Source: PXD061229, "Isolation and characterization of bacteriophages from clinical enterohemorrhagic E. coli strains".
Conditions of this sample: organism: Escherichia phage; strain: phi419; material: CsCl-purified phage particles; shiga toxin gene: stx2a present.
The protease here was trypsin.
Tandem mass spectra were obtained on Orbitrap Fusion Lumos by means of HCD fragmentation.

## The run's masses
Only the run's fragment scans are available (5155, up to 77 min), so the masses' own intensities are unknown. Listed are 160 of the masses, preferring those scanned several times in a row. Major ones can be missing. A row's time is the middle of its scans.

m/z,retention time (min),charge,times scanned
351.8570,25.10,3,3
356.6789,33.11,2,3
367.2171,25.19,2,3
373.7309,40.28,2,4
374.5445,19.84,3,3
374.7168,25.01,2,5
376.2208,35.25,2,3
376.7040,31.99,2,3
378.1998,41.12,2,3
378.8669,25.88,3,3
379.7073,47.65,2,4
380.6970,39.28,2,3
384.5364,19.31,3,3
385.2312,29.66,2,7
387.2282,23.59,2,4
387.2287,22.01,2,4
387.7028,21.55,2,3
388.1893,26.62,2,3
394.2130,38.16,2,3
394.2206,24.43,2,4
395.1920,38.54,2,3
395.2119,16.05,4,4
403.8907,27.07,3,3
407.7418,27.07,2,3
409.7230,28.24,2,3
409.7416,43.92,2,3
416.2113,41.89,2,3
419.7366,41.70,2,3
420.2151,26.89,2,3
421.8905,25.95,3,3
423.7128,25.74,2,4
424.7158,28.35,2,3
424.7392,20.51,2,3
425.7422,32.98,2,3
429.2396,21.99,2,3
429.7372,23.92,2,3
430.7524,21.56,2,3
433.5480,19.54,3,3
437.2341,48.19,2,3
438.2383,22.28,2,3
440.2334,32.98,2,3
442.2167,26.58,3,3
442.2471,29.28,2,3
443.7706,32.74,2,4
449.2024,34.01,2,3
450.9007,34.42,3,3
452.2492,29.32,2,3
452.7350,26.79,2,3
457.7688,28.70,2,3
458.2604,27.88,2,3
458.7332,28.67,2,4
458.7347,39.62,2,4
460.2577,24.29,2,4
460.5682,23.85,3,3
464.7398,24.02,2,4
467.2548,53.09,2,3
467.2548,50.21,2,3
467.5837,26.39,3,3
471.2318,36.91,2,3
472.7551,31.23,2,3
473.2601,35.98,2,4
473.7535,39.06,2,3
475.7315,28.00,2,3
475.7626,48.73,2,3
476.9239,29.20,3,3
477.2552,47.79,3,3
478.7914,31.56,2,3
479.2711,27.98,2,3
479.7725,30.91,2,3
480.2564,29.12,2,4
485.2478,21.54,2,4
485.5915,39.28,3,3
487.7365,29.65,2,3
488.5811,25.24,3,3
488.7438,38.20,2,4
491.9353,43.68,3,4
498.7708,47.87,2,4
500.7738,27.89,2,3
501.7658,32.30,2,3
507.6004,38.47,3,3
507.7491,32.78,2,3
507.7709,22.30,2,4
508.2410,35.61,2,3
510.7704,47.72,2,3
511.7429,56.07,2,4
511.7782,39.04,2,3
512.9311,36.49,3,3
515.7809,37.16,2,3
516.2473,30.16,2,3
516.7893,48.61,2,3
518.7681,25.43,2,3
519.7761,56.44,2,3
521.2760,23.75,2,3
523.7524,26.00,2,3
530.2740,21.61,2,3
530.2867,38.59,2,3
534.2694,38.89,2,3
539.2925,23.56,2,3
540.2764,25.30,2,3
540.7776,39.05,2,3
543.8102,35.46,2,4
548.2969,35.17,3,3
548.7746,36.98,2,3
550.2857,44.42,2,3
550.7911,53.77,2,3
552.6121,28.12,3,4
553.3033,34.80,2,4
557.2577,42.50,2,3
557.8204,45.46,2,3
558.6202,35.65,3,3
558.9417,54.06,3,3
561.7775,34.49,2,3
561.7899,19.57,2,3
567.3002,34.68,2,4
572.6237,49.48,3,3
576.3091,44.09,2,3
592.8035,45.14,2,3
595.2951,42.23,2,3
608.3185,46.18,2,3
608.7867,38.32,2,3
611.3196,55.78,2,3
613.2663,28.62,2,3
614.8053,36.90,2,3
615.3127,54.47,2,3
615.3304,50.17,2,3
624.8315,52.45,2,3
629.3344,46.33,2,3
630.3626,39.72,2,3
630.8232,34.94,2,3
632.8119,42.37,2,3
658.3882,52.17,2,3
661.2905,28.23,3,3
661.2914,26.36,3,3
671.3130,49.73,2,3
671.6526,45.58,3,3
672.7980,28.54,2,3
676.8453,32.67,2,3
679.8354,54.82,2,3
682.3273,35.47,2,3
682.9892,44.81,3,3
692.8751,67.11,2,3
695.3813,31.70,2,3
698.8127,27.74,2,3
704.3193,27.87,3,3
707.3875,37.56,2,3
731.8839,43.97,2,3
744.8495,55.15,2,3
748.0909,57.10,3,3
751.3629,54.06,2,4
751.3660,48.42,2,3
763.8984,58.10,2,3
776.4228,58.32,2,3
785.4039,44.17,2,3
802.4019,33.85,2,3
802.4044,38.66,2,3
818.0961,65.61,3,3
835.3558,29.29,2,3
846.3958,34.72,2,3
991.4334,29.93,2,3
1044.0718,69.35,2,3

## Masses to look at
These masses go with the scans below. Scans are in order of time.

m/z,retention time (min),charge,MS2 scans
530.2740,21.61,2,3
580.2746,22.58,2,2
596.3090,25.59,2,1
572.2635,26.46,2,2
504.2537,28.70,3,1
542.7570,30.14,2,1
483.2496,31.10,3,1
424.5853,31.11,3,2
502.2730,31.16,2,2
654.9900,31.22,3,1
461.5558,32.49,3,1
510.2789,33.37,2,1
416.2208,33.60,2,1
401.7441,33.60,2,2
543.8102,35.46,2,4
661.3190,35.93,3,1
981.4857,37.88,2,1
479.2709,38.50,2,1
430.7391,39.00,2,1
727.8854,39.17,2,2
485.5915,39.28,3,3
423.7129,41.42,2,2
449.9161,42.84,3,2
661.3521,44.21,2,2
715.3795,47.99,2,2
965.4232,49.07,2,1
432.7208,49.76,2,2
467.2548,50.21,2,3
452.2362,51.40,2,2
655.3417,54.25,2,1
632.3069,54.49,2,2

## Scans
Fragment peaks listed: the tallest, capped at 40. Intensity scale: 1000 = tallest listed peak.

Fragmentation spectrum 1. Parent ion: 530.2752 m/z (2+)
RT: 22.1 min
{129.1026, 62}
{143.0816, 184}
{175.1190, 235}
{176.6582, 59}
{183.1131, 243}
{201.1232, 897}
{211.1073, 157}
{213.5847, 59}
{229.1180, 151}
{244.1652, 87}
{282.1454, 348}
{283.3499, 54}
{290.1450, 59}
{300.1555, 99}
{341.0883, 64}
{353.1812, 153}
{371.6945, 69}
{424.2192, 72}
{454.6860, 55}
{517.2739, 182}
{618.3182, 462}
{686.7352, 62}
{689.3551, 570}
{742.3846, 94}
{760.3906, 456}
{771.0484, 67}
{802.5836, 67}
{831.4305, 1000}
Peptide matches:
1. EVAAATNIDR, probability 99%
Fragment ions: 143.08 = AA internal, 175.12 = y1, 201.12 = a2, 211.11 = b2-H2O, 229.12 = b2, 282.15 = b3-H2O, 290.15 = y2, 300.16 = b3, 353.18 = b4-H2O, 371.69 = y7-H2O 2+, 424.22 = b5-H2O, 517.27 = y4, 618.32 = y5, 689.36 = y6, 742.38 = y7-H2O, 760.39 = y7, 831.43 = y8

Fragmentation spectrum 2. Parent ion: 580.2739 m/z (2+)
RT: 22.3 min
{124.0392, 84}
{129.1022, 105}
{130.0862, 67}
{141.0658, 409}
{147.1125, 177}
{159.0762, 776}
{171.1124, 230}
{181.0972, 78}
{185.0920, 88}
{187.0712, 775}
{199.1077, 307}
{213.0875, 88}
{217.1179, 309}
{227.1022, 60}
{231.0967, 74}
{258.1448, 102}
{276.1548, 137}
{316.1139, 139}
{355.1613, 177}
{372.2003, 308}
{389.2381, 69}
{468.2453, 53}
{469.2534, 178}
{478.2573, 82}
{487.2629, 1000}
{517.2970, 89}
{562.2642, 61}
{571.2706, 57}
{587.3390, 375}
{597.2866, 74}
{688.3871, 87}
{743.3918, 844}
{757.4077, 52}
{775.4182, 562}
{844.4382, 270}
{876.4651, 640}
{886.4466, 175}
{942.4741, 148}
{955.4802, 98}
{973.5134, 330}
Peptide matches:
1. GEETPEQLEK, probability 99%
Fragment ions: 129.10 = y1-H2O, 130.09 = y1-NH3, 147.11 = y1, 159.08 = a2, 171.11 = TP-CO internal, 181.10 = TP-H2O internal, 187.07 = b2, 199.11 = TP internal, 213.09 = ET-H2O internal, 227.10 = PE internal, 231.10 = ET internal, 258.14 = y2-H2O, 276.15 = y2, 316.11 = b3, 355.16 = PEQ internal, 372.20 = y6 2+, 389.24 = y3, 468.25 = PEQL internal, 517.30 = y4, 571.27 = p-H2O 2+, 597.29 = PEQLE internal, 743.39 = y6, 844.44 = y7, 955.48 = y8-H2O

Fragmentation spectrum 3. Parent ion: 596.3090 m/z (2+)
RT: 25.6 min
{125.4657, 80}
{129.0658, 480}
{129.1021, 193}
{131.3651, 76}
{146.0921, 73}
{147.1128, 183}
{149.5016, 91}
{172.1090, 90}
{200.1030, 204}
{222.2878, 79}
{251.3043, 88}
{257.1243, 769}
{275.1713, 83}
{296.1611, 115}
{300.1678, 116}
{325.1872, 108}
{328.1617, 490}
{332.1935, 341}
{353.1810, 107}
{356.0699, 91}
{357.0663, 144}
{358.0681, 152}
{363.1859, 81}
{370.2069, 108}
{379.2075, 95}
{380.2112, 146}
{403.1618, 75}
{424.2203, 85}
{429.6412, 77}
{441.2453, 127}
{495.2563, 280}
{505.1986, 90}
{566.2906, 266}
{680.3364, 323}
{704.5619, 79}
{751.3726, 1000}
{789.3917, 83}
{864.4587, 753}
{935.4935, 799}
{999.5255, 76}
Peptide matches:
1. GAQALANAYGQK, probability 99%
Fragment ions: 129.07 = b2, 129.10 = y1-H2O, 147.11 = y1, 172.11 = AQ-CO internal, 200.10 = AQ internal, 257.12 = b3, 275.17 = y2, 300.17 = a4, 328.16 = b4, 332.19 = y3, 370.21 = ALAN internal, 424.22 = b5-NH3, 441.25 = b5, 495.26 = y4, 566.29 = y5, 680.34 = y6, 751.37 = y7, 864.46 = y8, 935.49 = y9

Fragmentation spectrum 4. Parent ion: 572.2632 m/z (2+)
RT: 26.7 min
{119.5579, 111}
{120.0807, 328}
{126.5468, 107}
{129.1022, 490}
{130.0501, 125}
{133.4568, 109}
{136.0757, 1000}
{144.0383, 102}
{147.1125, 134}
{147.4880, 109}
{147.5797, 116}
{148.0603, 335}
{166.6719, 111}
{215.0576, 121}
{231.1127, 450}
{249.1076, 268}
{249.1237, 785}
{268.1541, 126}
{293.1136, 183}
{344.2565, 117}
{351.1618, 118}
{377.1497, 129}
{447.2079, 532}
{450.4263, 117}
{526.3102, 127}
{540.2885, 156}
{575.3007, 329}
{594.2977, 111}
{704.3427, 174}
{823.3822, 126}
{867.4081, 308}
Peptide matches:
1. EFYEKPTTE, probability 99%
Fragment ions: 120.08 = imm(F), 130.05 = y1-H2O, 136.08 = imm(Y), 148.06 = y1, 249.11 = y2, 249.12 = a2, 293.11 = YE internal, 447.21 = y4, 575.30 = y5, 704.34 = y6, 867.41 = y7

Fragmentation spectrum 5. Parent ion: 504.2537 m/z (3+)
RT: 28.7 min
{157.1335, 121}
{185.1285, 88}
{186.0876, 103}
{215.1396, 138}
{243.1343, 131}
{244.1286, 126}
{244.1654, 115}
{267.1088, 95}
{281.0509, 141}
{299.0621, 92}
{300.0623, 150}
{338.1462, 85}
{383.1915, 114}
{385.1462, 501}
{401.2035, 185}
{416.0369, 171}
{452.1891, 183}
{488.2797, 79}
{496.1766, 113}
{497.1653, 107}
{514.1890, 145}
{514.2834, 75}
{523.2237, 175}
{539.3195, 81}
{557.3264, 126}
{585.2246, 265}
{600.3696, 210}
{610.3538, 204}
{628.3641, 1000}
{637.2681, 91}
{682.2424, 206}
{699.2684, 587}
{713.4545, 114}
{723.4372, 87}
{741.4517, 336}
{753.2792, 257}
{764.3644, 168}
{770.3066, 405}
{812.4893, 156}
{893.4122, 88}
Peptide matches:
1. KVLESAIANAEHND, probability 99%
Fragment ions: 157.13 = AI-CO internal, 185.13 = AI internal, 186.09 = AN internal, 215.14 = LE-CO internal, 243.13 = LE internal, 267.11 = EH internal, 338.15 = AEH internal, 385.15 = y3, 401.20 = LESA internal, 452.19 = NAEH internal, 496.18 = y4-H2O, 497.17 = y4-NH3, 514.19 = y4, 539.32 = b5-H2O, 557.33 = b5, 585.22 = y5, 600.37 = a6, 610.35 = b6-H2O, 628.36 = b6, 682.24 = y6-NH3, 699.27 = y6, 713.45 = a7, 723.44 = b7-H2O, 741.45 = b7, 753.28 = y7-NH3, 770.31 = y7, 812.49 = b8

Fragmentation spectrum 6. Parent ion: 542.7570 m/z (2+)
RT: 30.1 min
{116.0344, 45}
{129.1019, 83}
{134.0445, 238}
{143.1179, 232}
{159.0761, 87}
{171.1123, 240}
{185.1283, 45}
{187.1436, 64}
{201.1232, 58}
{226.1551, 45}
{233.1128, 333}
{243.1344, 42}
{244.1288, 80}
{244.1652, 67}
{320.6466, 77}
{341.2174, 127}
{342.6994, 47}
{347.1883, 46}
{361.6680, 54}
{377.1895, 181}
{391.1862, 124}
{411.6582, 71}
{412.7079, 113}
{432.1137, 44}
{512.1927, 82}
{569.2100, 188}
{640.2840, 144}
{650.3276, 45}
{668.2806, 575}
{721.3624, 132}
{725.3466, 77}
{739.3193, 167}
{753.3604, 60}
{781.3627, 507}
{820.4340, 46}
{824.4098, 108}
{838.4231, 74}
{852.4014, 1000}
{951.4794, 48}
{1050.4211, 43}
Peptide matches:
1. MQDHGVIAVD, probability 99%
Fragment ions: 116.03 = y1-H2O, 134.04 = y1, 143.12 = AV-CO internal, 171.11 = AV internal, 185.13 = IA internal, 233.11 = y2, 341.22 = GVIA internal, 391.19 = b7 2+, 512.19 = b4, 569.21 = b5, 640.28 = a6, 668.28 = b6, 781.36 = b7, 824.41 = a8, 852.40 = b8

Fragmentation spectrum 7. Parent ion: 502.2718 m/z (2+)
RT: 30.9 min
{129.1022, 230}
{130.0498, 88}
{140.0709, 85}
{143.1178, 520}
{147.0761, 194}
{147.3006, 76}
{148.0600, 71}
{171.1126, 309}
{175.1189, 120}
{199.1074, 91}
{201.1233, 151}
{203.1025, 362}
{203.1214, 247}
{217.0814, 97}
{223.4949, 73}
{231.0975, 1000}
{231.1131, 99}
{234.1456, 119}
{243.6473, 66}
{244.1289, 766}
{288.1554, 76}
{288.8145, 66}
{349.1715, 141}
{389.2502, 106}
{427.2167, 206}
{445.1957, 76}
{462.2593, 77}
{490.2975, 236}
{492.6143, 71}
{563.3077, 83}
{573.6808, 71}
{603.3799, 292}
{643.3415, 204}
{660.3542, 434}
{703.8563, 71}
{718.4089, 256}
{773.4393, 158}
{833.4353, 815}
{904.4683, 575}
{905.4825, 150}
Peptide matches:
1. VADDLTTIR, probability 99%
Fragment ions: 143.12 = a2, 171.11 = b2, 175.12 = y1, 389.25 = y3, 445.20 = DDLT internal, 490.30 = y4, 603.38 = y5, 718.41 = y6, 833.44 = y7, 904.47 = y8

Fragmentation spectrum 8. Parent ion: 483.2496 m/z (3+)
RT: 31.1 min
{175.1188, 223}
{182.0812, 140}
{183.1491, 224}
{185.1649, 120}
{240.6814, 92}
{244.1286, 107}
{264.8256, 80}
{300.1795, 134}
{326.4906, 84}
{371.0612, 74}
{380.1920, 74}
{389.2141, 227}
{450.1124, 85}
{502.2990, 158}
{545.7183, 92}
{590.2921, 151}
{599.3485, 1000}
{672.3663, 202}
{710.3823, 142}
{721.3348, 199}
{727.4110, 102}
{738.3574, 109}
Peptide matches:
1. KAFNEMQPIVDR, probability 99%
Fragment ions: 175.12 = y1, 300.18 = y5 2+, 389.21 = y3, 502.30 = y4, 590.29 = b5, 599.35 = y5, 710.38 = y6-NH3, 721.33 = b6, 727.41 = y6

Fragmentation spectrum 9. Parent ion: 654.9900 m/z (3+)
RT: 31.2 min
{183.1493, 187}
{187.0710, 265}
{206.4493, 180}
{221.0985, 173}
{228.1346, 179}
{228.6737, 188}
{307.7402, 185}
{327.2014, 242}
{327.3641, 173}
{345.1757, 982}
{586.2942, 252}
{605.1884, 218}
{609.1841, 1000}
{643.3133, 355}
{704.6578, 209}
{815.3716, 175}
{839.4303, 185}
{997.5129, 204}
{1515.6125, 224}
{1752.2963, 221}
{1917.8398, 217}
Peptide matches:
1. GEQGIQGPAGATGPVGPQGER, probability 90%
Fragment ions: 187.07 = b2, 586.29 = y5, 643.31 = y6, 839.43 = y8, 997.51 = y10

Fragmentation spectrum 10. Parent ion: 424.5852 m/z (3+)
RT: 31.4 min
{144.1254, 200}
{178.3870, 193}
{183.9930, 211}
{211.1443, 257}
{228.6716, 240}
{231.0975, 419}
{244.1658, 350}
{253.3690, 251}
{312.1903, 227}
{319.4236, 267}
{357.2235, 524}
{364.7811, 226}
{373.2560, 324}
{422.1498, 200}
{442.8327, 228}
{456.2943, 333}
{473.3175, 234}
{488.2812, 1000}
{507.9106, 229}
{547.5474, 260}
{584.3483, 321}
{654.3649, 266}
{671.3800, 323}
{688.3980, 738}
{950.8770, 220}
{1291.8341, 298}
Peptide matches:
1. RVTVQSLDVVR, probability 99%
Fragment ions: 357.22 = b3, 373.26 = y3, 456.29 = b4, 488.28 = y4, 584.35 = b5, 654.36 = b6-NH3, 671.38 = b6, 688.40 = y6

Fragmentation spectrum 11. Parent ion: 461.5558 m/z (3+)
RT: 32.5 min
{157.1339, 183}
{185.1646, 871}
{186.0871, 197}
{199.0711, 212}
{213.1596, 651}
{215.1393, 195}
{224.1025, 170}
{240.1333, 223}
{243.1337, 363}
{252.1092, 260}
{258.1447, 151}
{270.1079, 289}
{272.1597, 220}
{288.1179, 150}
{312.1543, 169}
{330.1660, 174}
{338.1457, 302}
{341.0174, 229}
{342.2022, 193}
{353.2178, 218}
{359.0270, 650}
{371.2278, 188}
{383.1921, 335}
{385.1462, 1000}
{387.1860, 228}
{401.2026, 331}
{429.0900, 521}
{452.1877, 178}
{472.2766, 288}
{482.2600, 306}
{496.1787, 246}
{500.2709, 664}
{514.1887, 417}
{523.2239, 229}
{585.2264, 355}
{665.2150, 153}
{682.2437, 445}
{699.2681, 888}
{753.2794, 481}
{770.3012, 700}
Against scan 5, the neutral mass is about 128.09 Da lighter. Recurring here: scan 5's y3, y4, y5, y6 and y7. Shifted by that mass: scan 5's b6 to 500.27 (b5 here).
Peptide matches:
1. VLESAIANAEHND, probability 99%
Fragment ions: 185.16 = a2, 186.09 = AN internal, 213.16 = b2, 215.14 = LE-CO internal, 243.13 = LE internal, 252.11 = HN internal, 270.11 = ESA-H2O internal, 272.16 = SAI internal, 288.12 = ESA internal, 312.15 = LES-H2O internal, 330.17 = LES internal, 338.15 = AEH internal, 342.20 = b3, 385.15 = y3, 401.20 = LESA internal, 452.19 = NAEH internal, 472.28 = a5, 482.26 = b5-H2O, 496.18 = y4-H2O, 500.27 = b5, 514.19 = y4, 585.23 = y5, 682.24 = y6-NH3, 699.27 = y6, 753.28 = y7-NH3, 770.30 = y7

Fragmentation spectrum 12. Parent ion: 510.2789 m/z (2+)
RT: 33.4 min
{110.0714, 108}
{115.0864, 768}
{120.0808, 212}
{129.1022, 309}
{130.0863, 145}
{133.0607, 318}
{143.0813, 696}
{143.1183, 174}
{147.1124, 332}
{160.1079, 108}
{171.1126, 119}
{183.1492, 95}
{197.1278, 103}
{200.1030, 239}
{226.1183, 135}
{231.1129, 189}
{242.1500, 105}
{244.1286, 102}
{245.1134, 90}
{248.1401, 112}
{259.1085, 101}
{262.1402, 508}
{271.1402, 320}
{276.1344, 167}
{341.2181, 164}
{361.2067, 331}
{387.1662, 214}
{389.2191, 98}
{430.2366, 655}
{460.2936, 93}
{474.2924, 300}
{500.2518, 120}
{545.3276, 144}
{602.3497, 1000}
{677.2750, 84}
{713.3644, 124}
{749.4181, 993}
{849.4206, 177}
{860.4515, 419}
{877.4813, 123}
Peptide matches:
1. AAQFGALVDK, probability 99%
Fragment ions: 115.09 = a2, 120.08 = imm(F), 129.10 = y1-H2O, 130.09 = y1-NH3, 143.08 = b2, 147.11 = y1, 200.10 = AQ internal, 242.15 = GAL internal, 244.13 = y2-H2O, 245.11 = y2-NH3, 248.14 = QF-CO internal, 262.14 = y2, 271.14 = b3, 276.13 = QF internal, 341.22 = GALV internal, 361.21 = y3, 389.22 = FGAL internal, 430.24 = y8-H2O 2+, 474.29 = y4, 545.33 = y5, 602.35 = y6, 749.42 = y7, 860.45 = y8-NH3, 877.48 = y8

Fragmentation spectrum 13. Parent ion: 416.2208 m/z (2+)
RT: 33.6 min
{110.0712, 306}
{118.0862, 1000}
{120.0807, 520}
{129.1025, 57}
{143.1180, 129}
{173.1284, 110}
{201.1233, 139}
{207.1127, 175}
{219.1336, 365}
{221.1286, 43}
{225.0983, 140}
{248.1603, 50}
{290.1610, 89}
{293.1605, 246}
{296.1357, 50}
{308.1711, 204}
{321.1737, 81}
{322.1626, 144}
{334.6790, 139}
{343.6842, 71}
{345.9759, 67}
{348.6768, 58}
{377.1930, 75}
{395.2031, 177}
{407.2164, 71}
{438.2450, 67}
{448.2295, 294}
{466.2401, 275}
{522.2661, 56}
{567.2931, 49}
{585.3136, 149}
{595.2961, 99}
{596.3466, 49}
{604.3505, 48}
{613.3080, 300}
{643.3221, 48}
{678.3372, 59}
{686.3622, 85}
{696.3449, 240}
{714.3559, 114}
Peptide matches:
1. GLHSAFTV, probability 99%
Fragment ions: 110.07 = imm(H), 118.09 = y1, 120.08 = imm(F), 143.12 = a2, 201.12 = y2-H2O, 219.13 = y2, 225.10 = HS internal, 290.16 = b3-H2O, 296.14 = HSA internal, 308.17 = b3, 322.16 = y6-H2O 2+, 348.68 = b7-H2O 2+, 377.19 = b4-H2O, 395.20 = b4, 407.22 = p-H2O 2+, 438.25 = a5, 448.23 = b5-H2O, 466.24 = b5, 585.31 = a6, 595.30 = b6-H2O, 613.31 = b6, 643.32 = y6-H2O, 686.36 = a7, 696.34 = b7-H2O, 714.36 = b7

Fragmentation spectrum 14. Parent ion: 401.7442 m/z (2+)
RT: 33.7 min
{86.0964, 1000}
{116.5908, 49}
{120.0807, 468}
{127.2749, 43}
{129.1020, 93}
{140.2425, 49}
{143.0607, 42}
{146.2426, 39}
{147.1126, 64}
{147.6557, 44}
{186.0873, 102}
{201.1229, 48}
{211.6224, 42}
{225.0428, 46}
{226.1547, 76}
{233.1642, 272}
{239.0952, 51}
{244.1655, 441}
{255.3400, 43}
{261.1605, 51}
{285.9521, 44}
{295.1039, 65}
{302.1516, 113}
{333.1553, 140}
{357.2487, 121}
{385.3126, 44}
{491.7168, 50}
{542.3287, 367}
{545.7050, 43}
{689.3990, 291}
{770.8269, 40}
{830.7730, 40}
Peptide matches:
1. LFGQLPK, probability 98%
Fragment ions: 86.10 = imm(L/I), 120.08 = imm(F), 129.10 = y1-H2O, 147.11 = y1, 186.09 = GQ internal, 226.15 = y2-H2O, 233.16 = a2, 244.17 = y2, 261.16 = b2, 333.16 = FGQ internal, 357.25 = y3, 542.33 = y5, 689.40 = y6

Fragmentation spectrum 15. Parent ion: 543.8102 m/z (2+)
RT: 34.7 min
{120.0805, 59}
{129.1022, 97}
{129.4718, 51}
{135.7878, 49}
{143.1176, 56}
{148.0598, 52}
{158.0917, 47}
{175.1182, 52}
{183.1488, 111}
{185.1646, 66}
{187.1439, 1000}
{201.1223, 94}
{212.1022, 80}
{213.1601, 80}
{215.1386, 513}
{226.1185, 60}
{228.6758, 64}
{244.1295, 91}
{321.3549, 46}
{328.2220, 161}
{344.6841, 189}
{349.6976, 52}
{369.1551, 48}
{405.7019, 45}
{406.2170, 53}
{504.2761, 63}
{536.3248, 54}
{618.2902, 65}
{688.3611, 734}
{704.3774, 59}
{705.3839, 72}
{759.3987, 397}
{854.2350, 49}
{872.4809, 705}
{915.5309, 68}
Peptide matches:
1. TILAPSLSER, probability 98%
Fragment ions: 158.09 = y1-NH3, 175.12 = y1, 187.14 = a2, 201.12 = SL internal, 215.14 = b2, 328.22 = b3, 344.68 = y6 2+, 504.28 = y4, 688.36 = y6, 759.40 = y7, 872.48 = y8

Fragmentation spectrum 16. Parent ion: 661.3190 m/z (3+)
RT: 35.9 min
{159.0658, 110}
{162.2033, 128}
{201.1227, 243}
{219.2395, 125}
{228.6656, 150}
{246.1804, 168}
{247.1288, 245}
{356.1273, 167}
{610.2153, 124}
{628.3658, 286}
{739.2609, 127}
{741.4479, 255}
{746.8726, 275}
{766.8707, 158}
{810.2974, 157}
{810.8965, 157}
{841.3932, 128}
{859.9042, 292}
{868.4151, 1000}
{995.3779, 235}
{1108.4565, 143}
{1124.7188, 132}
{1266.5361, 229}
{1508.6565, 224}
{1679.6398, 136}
Peptide matches:
1. KVLESAIANAEHNDGADID, probability 90%
Fragment ions: 247.13 = y2, 628.37 = b6, 741.45 = b7, 746.87 = b14 2+, 766.87 = b15-NH3 2+, 810.90 = b16 2+, 859.90 = b17-NH3 2+, 868.42 = b17 2+

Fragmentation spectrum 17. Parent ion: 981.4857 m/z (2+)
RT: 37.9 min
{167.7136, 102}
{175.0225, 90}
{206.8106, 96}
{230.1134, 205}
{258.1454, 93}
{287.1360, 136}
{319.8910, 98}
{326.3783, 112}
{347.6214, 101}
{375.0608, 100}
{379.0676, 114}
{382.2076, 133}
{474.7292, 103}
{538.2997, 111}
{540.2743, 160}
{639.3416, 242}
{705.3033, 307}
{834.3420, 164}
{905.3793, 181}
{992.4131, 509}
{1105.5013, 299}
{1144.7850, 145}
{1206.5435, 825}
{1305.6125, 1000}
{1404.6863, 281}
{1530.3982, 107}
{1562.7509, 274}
Peptide matches:
1. GLTQGTVVTISAEGEDEQK, probability 99%
Fragment ions: 230.11 = TQ internal, 258.15 = y2-NH3, 287.14 = TQG internal, 382.21 = b4-H2O, 540.27 = b6-H2O, 639.34 = b7-H2O, 705.30 = y6, 834.34 = y7, 905.38 = y8, 992.41 = y9, 1105.50 = y10, 1206.54 = y11, 1305.61 = y12, 1404.69 = y13, 1562.75 = y15

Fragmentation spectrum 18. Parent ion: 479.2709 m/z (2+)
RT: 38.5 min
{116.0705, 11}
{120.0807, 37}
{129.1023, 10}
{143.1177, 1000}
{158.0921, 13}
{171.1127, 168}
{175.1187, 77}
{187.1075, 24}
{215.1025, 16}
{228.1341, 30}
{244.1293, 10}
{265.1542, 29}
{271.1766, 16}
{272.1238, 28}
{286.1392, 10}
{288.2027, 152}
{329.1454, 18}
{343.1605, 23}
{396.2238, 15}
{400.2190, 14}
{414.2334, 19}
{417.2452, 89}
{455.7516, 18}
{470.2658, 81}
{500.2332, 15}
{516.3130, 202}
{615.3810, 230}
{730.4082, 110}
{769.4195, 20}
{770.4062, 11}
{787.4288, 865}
Peptide matches:
1. GIGDVVEIR, probability 99%
Fragment ions: 143.12 = a2, 158.09 = y1-NH3, 171.11 = b2, 175.12 = y1, 187.11 = DV-CO internal, 215.10 = DV internal, 228.13 = b3, 271.18 = y2-NH3, 272.12 = GDV internal, 286.14 = IGD internal, 288.20 = y2, 343.16 = b4, 400.22 = y3-NH3, 417.25 = y3, 470.27 = p-H2O 2+, 516.31 = y4, 615.38 = y5, 730.41 = y6, 769.42 = y7-H2O, 770.41 = y7-NH3, 787.43 = y7

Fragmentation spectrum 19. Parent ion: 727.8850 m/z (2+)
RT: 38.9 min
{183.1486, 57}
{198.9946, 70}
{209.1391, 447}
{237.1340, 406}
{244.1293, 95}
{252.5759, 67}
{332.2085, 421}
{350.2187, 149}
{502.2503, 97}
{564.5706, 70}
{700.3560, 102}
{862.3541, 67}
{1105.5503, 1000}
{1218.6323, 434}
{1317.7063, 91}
Peptide matches:
1. HVIPYEVLEAER, probability 85%
2. something unlisted, probability 15%
Fragment ions: 209.14 = a2, 237.13 = b2, 332.21 = b3-H2O, 350.22 = b3, 1105.55 = y9, 1218.63 = y10, 1317.71 = y11

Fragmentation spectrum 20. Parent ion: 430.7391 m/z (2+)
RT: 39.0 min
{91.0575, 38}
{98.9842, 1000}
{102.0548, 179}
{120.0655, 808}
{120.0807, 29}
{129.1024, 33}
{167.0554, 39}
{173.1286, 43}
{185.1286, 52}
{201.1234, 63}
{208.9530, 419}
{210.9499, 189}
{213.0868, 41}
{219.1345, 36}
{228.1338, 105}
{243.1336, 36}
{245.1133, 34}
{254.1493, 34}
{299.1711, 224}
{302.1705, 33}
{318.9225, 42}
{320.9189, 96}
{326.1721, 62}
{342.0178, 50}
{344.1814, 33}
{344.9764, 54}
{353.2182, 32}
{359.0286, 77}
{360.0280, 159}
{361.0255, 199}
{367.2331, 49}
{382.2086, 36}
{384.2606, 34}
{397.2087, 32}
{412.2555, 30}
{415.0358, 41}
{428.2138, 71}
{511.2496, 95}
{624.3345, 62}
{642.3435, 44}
Peptide matches:
1. INALETVT, probability 99%
Fragment ions: 102.05 = y1-H2O, 120.07 = y1, 201.12 = y2-H2O, 219.13 = y2, 228.13 = b2, 299.17 = b3, 302.17 = y3-H2O, 326.17 = LET-H2O internal, 344.18 = LET internal, 384.26 = a4, 412.26 = b4, 428.21 = NALE internal, 624.33 = b6-H2O, 642.34 = b6

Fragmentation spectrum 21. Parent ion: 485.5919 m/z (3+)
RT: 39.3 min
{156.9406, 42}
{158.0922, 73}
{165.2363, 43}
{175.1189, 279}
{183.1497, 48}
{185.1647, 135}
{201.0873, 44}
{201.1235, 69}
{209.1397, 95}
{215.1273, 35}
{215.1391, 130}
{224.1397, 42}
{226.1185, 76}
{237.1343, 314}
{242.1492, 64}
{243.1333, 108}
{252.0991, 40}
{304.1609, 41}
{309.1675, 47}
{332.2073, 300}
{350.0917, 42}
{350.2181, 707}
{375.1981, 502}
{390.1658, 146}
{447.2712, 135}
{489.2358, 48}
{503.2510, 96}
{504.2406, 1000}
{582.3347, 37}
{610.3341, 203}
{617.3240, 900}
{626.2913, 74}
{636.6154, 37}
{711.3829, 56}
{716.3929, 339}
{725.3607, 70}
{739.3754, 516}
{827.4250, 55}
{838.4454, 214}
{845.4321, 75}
Peptide matches:
1. HVIPYEVLEAER, probability 99%
Fragment ions: 158.09 = y1-NH3, 175.12 = y1, 201.09 = EA internal, 209.14 = a2, 215.14 = LE-CO internal, 224.14 = b4 2+, 237.13 = b2, 243.13 = LE internal, 304.16 = y2, 309.17 = y5 2+, 332.21 = b3-H2O, 350.22 = b3, 375.20 = y3, 390.17 = PYE internal, 447.27 = b4, 489.24 = PYEV internal, 503.25 = IPYE internal, 504.24 = y4, 582.33 = a5, 610.33 = b5, 617.32 = y5, 711.38 = a6, 716.39 = y6, 739.38 = b6, 827.43 = y7-H2O, 838.45 = b7, 845.43 = y7

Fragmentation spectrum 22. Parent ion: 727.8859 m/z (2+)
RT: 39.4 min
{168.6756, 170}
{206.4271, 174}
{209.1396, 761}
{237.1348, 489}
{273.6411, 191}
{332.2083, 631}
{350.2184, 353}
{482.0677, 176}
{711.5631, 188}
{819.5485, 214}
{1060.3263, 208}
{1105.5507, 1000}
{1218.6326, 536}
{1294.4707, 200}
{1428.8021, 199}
Same precursor as scan 19. Shared peaks include that scan's b2, b3, y9 and y10.
Peptide matches:
1. HVIPYEVLEAER, probability 60%
2. something unlisted, probability 40%
Fragment ions: 209.14 = a2, 237.13 = b2, 332.21 = b3-H2O, 350.22 = b3, 1105.55 = y9, 1218.63 = y10

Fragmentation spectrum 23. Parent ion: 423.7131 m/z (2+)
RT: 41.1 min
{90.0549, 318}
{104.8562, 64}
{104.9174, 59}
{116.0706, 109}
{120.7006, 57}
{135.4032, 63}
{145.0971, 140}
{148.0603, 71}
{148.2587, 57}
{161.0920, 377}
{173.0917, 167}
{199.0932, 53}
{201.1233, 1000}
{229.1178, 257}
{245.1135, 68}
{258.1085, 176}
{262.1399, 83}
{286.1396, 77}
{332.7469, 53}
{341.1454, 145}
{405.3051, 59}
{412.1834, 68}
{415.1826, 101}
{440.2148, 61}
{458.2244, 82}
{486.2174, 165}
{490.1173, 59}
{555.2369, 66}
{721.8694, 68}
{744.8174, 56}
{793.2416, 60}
Peptide matches:
1. DIADAVTAA, probability 99%
Fragment ions: 90.05 = y1, 145.10 = TA-CO internal, 161.09 = y2, 173.09 = TA internal, 201.12 = a2, 229.12 = b2, 258.11 = ADA internal, 262.14 = y3, 286.14 = DAV internal, 415.18 = b4, 458.22 = a5, 486.22 = b5

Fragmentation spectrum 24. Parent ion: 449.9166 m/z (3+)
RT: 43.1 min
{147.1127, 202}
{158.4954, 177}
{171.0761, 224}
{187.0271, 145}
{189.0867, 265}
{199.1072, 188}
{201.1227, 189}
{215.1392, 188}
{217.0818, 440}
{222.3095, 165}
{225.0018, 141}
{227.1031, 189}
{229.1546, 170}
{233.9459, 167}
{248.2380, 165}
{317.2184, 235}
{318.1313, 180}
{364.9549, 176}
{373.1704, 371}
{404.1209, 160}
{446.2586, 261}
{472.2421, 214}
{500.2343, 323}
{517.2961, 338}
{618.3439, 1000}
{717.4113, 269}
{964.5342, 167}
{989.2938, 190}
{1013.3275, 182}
Peptide matches:
1. SEITSLVTAEAVK, probability 99%
Fragment ions: 147.11 = y1, 189.09 = a2, 201.12 = SL internal, 215.14 = IT internal, 217.08 = b2, 229.15 = y2-NH3, 317.22 = y3, 373.17 = TAEA internal, 446.26 = y4, 500.23 = b5-H2O, 517.30 = y5, 618.34 = y6, 717.41 = y7

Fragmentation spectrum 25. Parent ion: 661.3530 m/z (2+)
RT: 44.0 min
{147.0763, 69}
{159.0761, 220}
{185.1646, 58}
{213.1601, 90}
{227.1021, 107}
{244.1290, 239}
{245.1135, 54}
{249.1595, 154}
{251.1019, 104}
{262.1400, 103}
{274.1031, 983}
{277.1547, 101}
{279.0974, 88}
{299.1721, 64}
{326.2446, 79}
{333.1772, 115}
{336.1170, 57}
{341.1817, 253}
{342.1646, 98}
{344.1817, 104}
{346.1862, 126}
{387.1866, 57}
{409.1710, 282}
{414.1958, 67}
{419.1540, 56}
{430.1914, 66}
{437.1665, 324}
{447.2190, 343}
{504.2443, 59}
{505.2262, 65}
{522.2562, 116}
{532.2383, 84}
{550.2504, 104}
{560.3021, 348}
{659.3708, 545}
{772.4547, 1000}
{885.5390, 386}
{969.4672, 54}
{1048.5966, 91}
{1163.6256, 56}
Peptide matches:
1. TGDYIIVLNADK, probability 99%
Fragment ions: 159.08 = b2, 185.16 = IV-CO internal, 213.16 = IV internal, 244.13 = y2-H2O, 245.11 = y2-NH3, 249.16 = YI-CO internal, 251.10 = DY-CO internal, 262.14 = y2, 274.10 = b3, 277.15 = YI internal, 279.10 = DY internal, 299.17 = LNA internal, 326.24 = IIV internal, 333.18 = y3, 336.12 = GDY internal, 409.17 = a4, 414.20 = LNAD internal, 419.15 = b4-H2O, 430.19 = y4-NH3, 437.17 = b4, 447.22 = y4, 522.26 = a5, 532.24 = b5-H2O, 550.25 = b5, 560.30 = y5, 659.37 = y6, 772.45 = y7, 885.54 = y8, 1048.60 = y9, 1163.63 = y10

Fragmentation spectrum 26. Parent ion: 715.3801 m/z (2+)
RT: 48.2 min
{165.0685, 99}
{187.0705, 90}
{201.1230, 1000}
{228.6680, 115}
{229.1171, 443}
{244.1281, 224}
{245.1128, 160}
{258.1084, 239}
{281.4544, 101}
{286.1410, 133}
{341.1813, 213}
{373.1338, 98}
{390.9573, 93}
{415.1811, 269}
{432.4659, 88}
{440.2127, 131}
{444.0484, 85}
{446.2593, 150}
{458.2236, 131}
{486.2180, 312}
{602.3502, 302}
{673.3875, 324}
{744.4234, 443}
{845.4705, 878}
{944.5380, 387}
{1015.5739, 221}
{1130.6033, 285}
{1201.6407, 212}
Relative to scan 23, the neutral mass is about 583.33 Da heavier. Shared peaks include that scan's b2, b4 and b5. Shifted by that mass: scan 23's y1 to 673.39 (y7 here), y2 to 744.42 (y8 here), y3 to 845.47 (y9 here).
Peptide matches:
1. DIADAVTAAGVEVAK, probability 90%
Fragment ions: 187.07 = AD internal, 201.12 = a2, 229.12 = b2, 244.13 = TAA internal, 258.11 = ADA internal, 286.14 = DAV internal, 415.18 = b4, 446.26 = y4, 458.22 = a5, 486.22 = b5, 602.35 = y6, 673.39 = y7, 744.42 = y8, 845.47 = y9, 944.54 = y10, 1015.57 = y11, 1130.60 = y12, 1201.64 = y13

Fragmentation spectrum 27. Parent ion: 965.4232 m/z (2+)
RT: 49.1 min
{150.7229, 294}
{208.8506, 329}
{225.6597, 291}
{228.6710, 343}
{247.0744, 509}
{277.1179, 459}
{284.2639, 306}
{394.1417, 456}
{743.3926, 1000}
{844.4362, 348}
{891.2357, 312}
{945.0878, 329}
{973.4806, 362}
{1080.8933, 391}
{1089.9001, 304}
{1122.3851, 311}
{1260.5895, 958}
Peptide matches:
1. MDFEFTGEETPEQLEK, probability 90%
Fragment ions: 247.07 = b2, 277.12 = FE internal, 394.14 = b3, 743.39 = y6, 844.44 = y7, 973.48 = y8, 1260.59 = y11

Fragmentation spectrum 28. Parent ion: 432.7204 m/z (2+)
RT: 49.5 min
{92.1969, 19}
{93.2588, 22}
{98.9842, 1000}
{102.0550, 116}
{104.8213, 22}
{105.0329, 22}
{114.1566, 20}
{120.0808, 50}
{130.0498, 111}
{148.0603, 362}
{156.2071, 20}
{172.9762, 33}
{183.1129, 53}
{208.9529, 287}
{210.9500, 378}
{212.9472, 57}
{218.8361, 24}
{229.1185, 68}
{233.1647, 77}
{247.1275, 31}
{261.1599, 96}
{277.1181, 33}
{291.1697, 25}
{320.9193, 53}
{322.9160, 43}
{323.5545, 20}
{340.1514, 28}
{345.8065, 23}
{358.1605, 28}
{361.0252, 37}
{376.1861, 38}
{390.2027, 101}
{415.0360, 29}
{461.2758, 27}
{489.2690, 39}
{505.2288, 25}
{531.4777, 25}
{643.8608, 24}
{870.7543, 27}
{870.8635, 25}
Peptide matches:
1. LFEVEVE, probability 98%
Fragment ions: 102.06 = imm(E), 120.08 = imm(F), 130.05 = y1-H2O, 148.06 = y1, 229.12 = y2-H2O, 233.16 = a2, 247.13 = y2, 261.16 = b2, 358.16 = y3-H2O, 376.19 = FEV internal, 390.20 = b3, 461.28 = a4, 489.27 = b4, 505.23 = FEVE internal

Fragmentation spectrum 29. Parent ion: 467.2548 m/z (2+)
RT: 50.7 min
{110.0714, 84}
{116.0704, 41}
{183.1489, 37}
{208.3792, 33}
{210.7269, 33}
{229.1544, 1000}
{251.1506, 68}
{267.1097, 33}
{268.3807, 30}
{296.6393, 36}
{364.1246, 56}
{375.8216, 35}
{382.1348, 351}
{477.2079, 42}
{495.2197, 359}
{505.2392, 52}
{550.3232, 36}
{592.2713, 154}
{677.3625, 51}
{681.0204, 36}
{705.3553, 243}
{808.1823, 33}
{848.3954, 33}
Peptide matches:
1. YLTNNVLP, probability 30%
2. something unlisted, probability 70%
Fragment ions: 116.07 = y1, 229.15 = y2, 677.36 = a6, 705.36 = b6

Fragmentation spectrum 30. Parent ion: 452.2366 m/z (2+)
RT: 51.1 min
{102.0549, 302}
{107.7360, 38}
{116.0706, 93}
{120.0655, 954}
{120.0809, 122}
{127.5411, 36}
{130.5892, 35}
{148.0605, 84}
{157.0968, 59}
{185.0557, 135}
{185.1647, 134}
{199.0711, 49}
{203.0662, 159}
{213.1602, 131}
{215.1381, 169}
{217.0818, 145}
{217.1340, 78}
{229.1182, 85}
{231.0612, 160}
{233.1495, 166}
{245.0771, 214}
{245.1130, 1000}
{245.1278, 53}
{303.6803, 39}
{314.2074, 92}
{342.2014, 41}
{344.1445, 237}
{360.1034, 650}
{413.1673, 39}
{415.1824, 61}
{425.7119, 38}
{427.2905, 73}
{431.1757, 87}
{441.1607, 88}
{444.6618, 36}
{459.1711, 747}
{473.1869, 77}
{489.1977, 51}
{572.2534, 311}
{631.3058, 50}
Peptide matches:
1. DDEVIVLT, probability 99%
Fragment ions: 102.05 = y1-H2O, 120.07 = y1, 185.16 = VI-CO internal, 203.07 = a2, 213.16 = VI internal, 215.14 = y2-H2O, 217.08 = DE-CO internal, 229.12 = EV internal, 231.06 = b2, 233.15 = y2, 245.08 = DE internal, 314.21 = y3-H2O, 342.20 = EVI internal, 344.14 = DEV internal, 360.10 = b3, 427.29 = y4-H2O, 431.18 = a4, 441.16 = b4-H2O, 459.17 = b4, 572.25 = b5

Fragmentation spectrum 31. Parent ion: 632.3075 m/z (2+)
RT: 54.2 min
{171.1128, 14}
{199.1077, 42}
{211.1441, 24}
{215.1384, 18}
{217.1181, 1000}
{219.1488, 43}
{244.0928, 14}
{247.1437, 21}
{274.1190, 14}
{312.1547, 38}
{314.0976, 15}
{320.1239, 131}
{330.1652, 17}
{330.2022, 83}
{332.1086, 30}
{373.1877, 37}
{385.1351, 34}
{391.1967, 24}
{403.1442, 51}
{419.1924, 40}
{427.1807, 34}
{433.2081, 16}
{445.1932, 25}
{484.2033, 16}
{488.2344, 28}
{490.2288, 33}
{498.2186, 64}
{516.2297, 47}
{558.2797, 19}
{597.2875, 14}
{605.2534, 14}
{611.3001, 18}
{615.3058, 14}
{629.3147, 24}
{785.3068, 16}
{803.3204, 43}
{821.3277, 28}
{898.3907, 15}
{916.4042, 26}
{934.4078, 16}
Peptide matches:
1. GDFVADDTILPT, probability 99%
Fragment ions: 171.11 = VA internal, 199.11 = y2-H2O, 211.14 = LP internal, 215.14 = TI internal, 217.12 = y2, 219.15 = FV-CO internal, 247.14 = FV internal, 312.15 = DTI-H2O internal, 314.10 = DDT-H2O internal, 320.12 = b3, 330.17 = DTI internal, 330.20 = y3, 332.11 = DDT internal, 391.20 = a4, 403.14 = ADDT internal, 419.19 = b4, 433.21 = DFVA internal, 445.19 = DDTI internal, 490.23 = b5, 605.25 = b6, 803.32 = b8-H2O, 821.33 = b8, 916.40 = b9-H2O, 934.41 = b9

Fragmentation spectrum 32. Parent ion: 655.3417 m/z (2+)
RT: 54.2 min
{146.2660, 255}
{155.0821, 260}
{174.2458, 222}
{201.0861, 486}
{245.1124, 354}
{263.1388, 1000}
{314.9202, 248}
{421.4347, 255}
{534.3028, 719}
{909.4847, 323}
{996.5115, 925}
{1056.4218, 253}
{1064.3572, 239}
Peptide matches:
1. AELSDFLPYVR, probability 90%
Fragment ions: 201.09 = b2, 263.14 = YV internal, 534.30 = y4, 909.48 = y7, 996.51 = y8

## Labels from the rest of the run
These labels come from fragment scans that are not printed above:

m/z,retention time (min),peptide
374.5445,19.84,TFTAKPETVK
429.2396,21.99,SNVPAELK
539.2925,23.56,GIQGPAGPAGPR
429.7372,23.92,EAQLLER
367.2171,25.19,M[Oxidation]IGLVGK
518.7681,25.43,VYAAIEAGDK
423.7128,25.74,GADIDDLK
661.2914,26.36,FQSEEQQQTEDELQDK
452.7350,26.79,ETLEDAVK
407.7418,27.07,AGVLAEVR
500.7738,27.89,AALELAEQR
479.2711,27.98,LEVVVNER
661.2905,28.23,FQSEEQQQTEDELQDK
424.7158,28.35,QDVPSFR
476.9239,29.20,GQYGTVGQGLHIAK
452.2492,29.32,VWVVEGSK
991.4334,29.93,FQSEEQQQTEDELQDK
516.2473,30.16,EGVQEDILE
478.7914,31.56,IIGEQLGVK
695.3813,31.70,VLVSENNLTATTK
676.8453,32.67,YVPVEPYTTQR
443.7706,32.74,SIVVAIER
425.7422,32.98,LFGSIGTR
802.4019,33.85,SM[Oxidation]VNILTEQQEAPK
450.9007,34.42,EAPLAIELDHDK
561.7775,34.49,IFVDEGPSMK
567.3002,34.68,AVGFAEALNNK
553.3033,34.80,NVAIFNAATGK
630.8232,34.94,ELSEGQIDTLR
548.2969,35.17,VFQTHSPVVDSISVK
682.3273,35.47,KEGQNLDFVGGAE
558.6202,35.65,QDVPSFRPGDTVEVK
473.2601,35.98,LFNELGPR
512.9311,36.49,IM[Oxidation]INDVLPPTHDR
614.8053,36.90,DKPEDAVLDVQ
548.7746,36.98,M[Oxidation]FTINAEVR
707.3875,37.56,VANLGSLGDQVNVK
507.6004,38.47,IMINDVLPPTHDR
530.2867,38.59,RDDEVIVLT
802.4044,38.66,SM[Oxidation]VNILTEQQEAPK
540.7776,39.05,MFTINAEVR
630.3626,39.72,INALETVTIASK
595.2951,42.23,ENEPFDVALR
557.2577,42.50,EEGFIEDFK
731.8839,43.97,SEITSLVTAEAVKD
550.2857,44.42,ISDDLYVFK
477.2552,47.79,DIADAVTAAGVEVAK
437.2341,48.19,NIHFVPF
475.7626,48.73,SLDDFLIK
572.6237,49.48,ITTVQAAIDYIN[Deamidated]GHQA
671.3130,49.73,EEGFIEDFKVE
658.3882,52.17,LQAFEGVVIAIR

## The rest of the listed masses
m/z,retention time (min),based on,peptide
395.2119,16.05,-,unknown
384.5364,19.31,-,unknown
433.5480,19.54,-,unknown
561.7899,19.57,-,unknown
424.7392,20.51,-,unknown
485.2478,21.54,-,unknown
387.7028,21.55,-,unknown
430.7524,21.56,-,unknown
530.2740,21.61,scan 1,EVAAATNIDR
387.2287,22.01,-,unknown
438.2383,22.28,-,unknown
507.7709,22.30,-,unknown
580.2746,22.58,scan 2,GEETPEQLEK
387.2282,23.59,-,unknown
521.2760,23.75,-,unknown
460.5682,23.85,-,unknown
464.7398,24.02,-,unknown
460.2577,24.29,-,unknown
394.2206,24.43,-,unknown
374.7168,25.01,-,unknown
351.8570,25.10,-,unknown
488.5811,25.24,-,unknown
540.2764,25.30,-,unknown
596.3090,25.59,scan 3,GAQALANAYGQK
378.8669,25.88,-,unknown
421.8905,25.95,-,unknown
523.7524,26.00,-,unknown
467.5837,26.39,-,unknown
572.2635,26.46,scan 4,EFYEKPTTE
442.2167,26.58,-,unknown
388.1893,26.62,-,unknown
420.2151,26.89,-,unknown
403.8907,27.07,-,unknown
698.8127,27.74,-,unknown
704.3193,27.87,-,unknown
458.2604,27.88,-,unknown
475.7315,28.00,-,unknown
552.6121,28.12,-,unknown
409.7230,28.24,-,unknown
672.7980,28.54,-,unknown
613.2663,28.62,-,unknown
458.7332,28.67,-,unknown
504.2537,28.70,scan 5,KVLESAIANAEHND
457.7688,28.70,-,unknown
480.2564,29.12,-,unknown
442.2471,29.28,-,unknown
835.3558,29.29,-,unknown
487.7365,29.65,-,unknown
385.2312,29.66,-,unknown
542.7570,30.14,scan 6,MQDHGVIAVD
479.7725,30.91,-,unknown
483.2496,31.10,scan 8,KAFNEMQPIVDR
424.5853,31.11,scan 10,RVTVQSLDVVR
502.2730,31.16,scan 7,VADDLTTIR
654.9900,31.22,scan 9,GEQGIQGPAGATGPVGPQGER
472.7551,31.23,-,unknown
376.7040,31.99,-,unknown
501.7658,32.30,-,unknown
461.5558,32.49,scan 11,VLESAIANAEHND
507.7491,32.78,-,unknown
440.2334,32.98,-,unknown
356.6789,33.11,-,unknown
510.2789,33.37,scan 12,AAQFGALVDK
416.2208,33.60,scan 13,GLHSAFTV
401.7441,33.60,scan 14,LFGQLPK
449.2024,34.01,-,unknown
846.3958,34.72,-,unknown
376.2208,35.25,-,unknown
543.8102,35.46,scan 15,TILAPSLSER
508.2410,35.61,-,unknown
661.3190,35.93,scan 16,KVLESAIANAEHNDGADID
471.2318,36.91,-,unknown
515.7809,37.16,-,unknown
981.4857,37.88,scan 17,GLTQGTVVTISAEGEDEQK
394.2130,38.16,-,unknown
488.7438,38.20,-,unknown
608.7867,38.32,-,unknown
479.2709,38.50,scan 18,GIGDVVEIR
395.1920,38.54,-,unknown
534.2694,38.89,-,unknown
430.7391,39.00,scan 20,INALETVT
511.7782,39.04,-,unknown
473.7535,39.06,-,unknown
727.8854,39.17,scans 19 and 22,HVIPYEVLEAER
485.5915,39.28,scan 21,HVIPYEVLEAER
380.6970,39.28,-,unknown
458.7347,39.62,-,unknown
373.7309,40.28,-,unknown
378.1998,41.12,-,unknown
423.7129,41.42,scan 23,DIADAVTAA
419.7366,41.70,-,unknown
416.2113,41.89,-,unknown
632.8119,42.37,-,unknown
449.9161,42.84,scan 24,SEITSLVTAEAVK
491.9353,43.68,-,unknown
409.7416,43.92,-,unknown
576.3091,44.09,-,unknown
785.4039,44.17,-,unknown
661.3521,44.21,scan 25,TGDYIIVLNADK
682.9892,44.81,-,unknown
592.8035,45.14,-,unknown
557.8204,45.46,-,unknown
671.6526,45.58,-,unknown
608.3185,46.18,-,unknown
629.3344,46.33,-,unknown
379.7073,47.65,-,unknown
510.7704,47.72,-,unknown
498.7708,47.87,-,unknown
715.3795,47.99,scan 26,DIADAVTAAGVEVAK
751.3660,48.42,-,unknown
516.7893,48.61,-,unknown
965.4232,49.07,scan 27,MDFEFTGEETPEQLEK
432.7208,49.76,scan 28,LFEVEVE
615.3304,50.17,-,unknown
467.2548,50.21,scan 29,YLTNNVLP (only a guess)
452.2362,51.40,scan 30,DDEVIVLT
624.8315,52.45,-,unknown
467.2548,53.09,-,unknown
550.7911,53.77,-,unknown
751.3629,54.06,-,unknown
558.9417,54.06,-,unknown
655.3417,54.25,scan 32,AELSDFLPYVR
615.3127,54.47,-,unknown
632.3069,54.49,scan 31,GDFVADDTILPT
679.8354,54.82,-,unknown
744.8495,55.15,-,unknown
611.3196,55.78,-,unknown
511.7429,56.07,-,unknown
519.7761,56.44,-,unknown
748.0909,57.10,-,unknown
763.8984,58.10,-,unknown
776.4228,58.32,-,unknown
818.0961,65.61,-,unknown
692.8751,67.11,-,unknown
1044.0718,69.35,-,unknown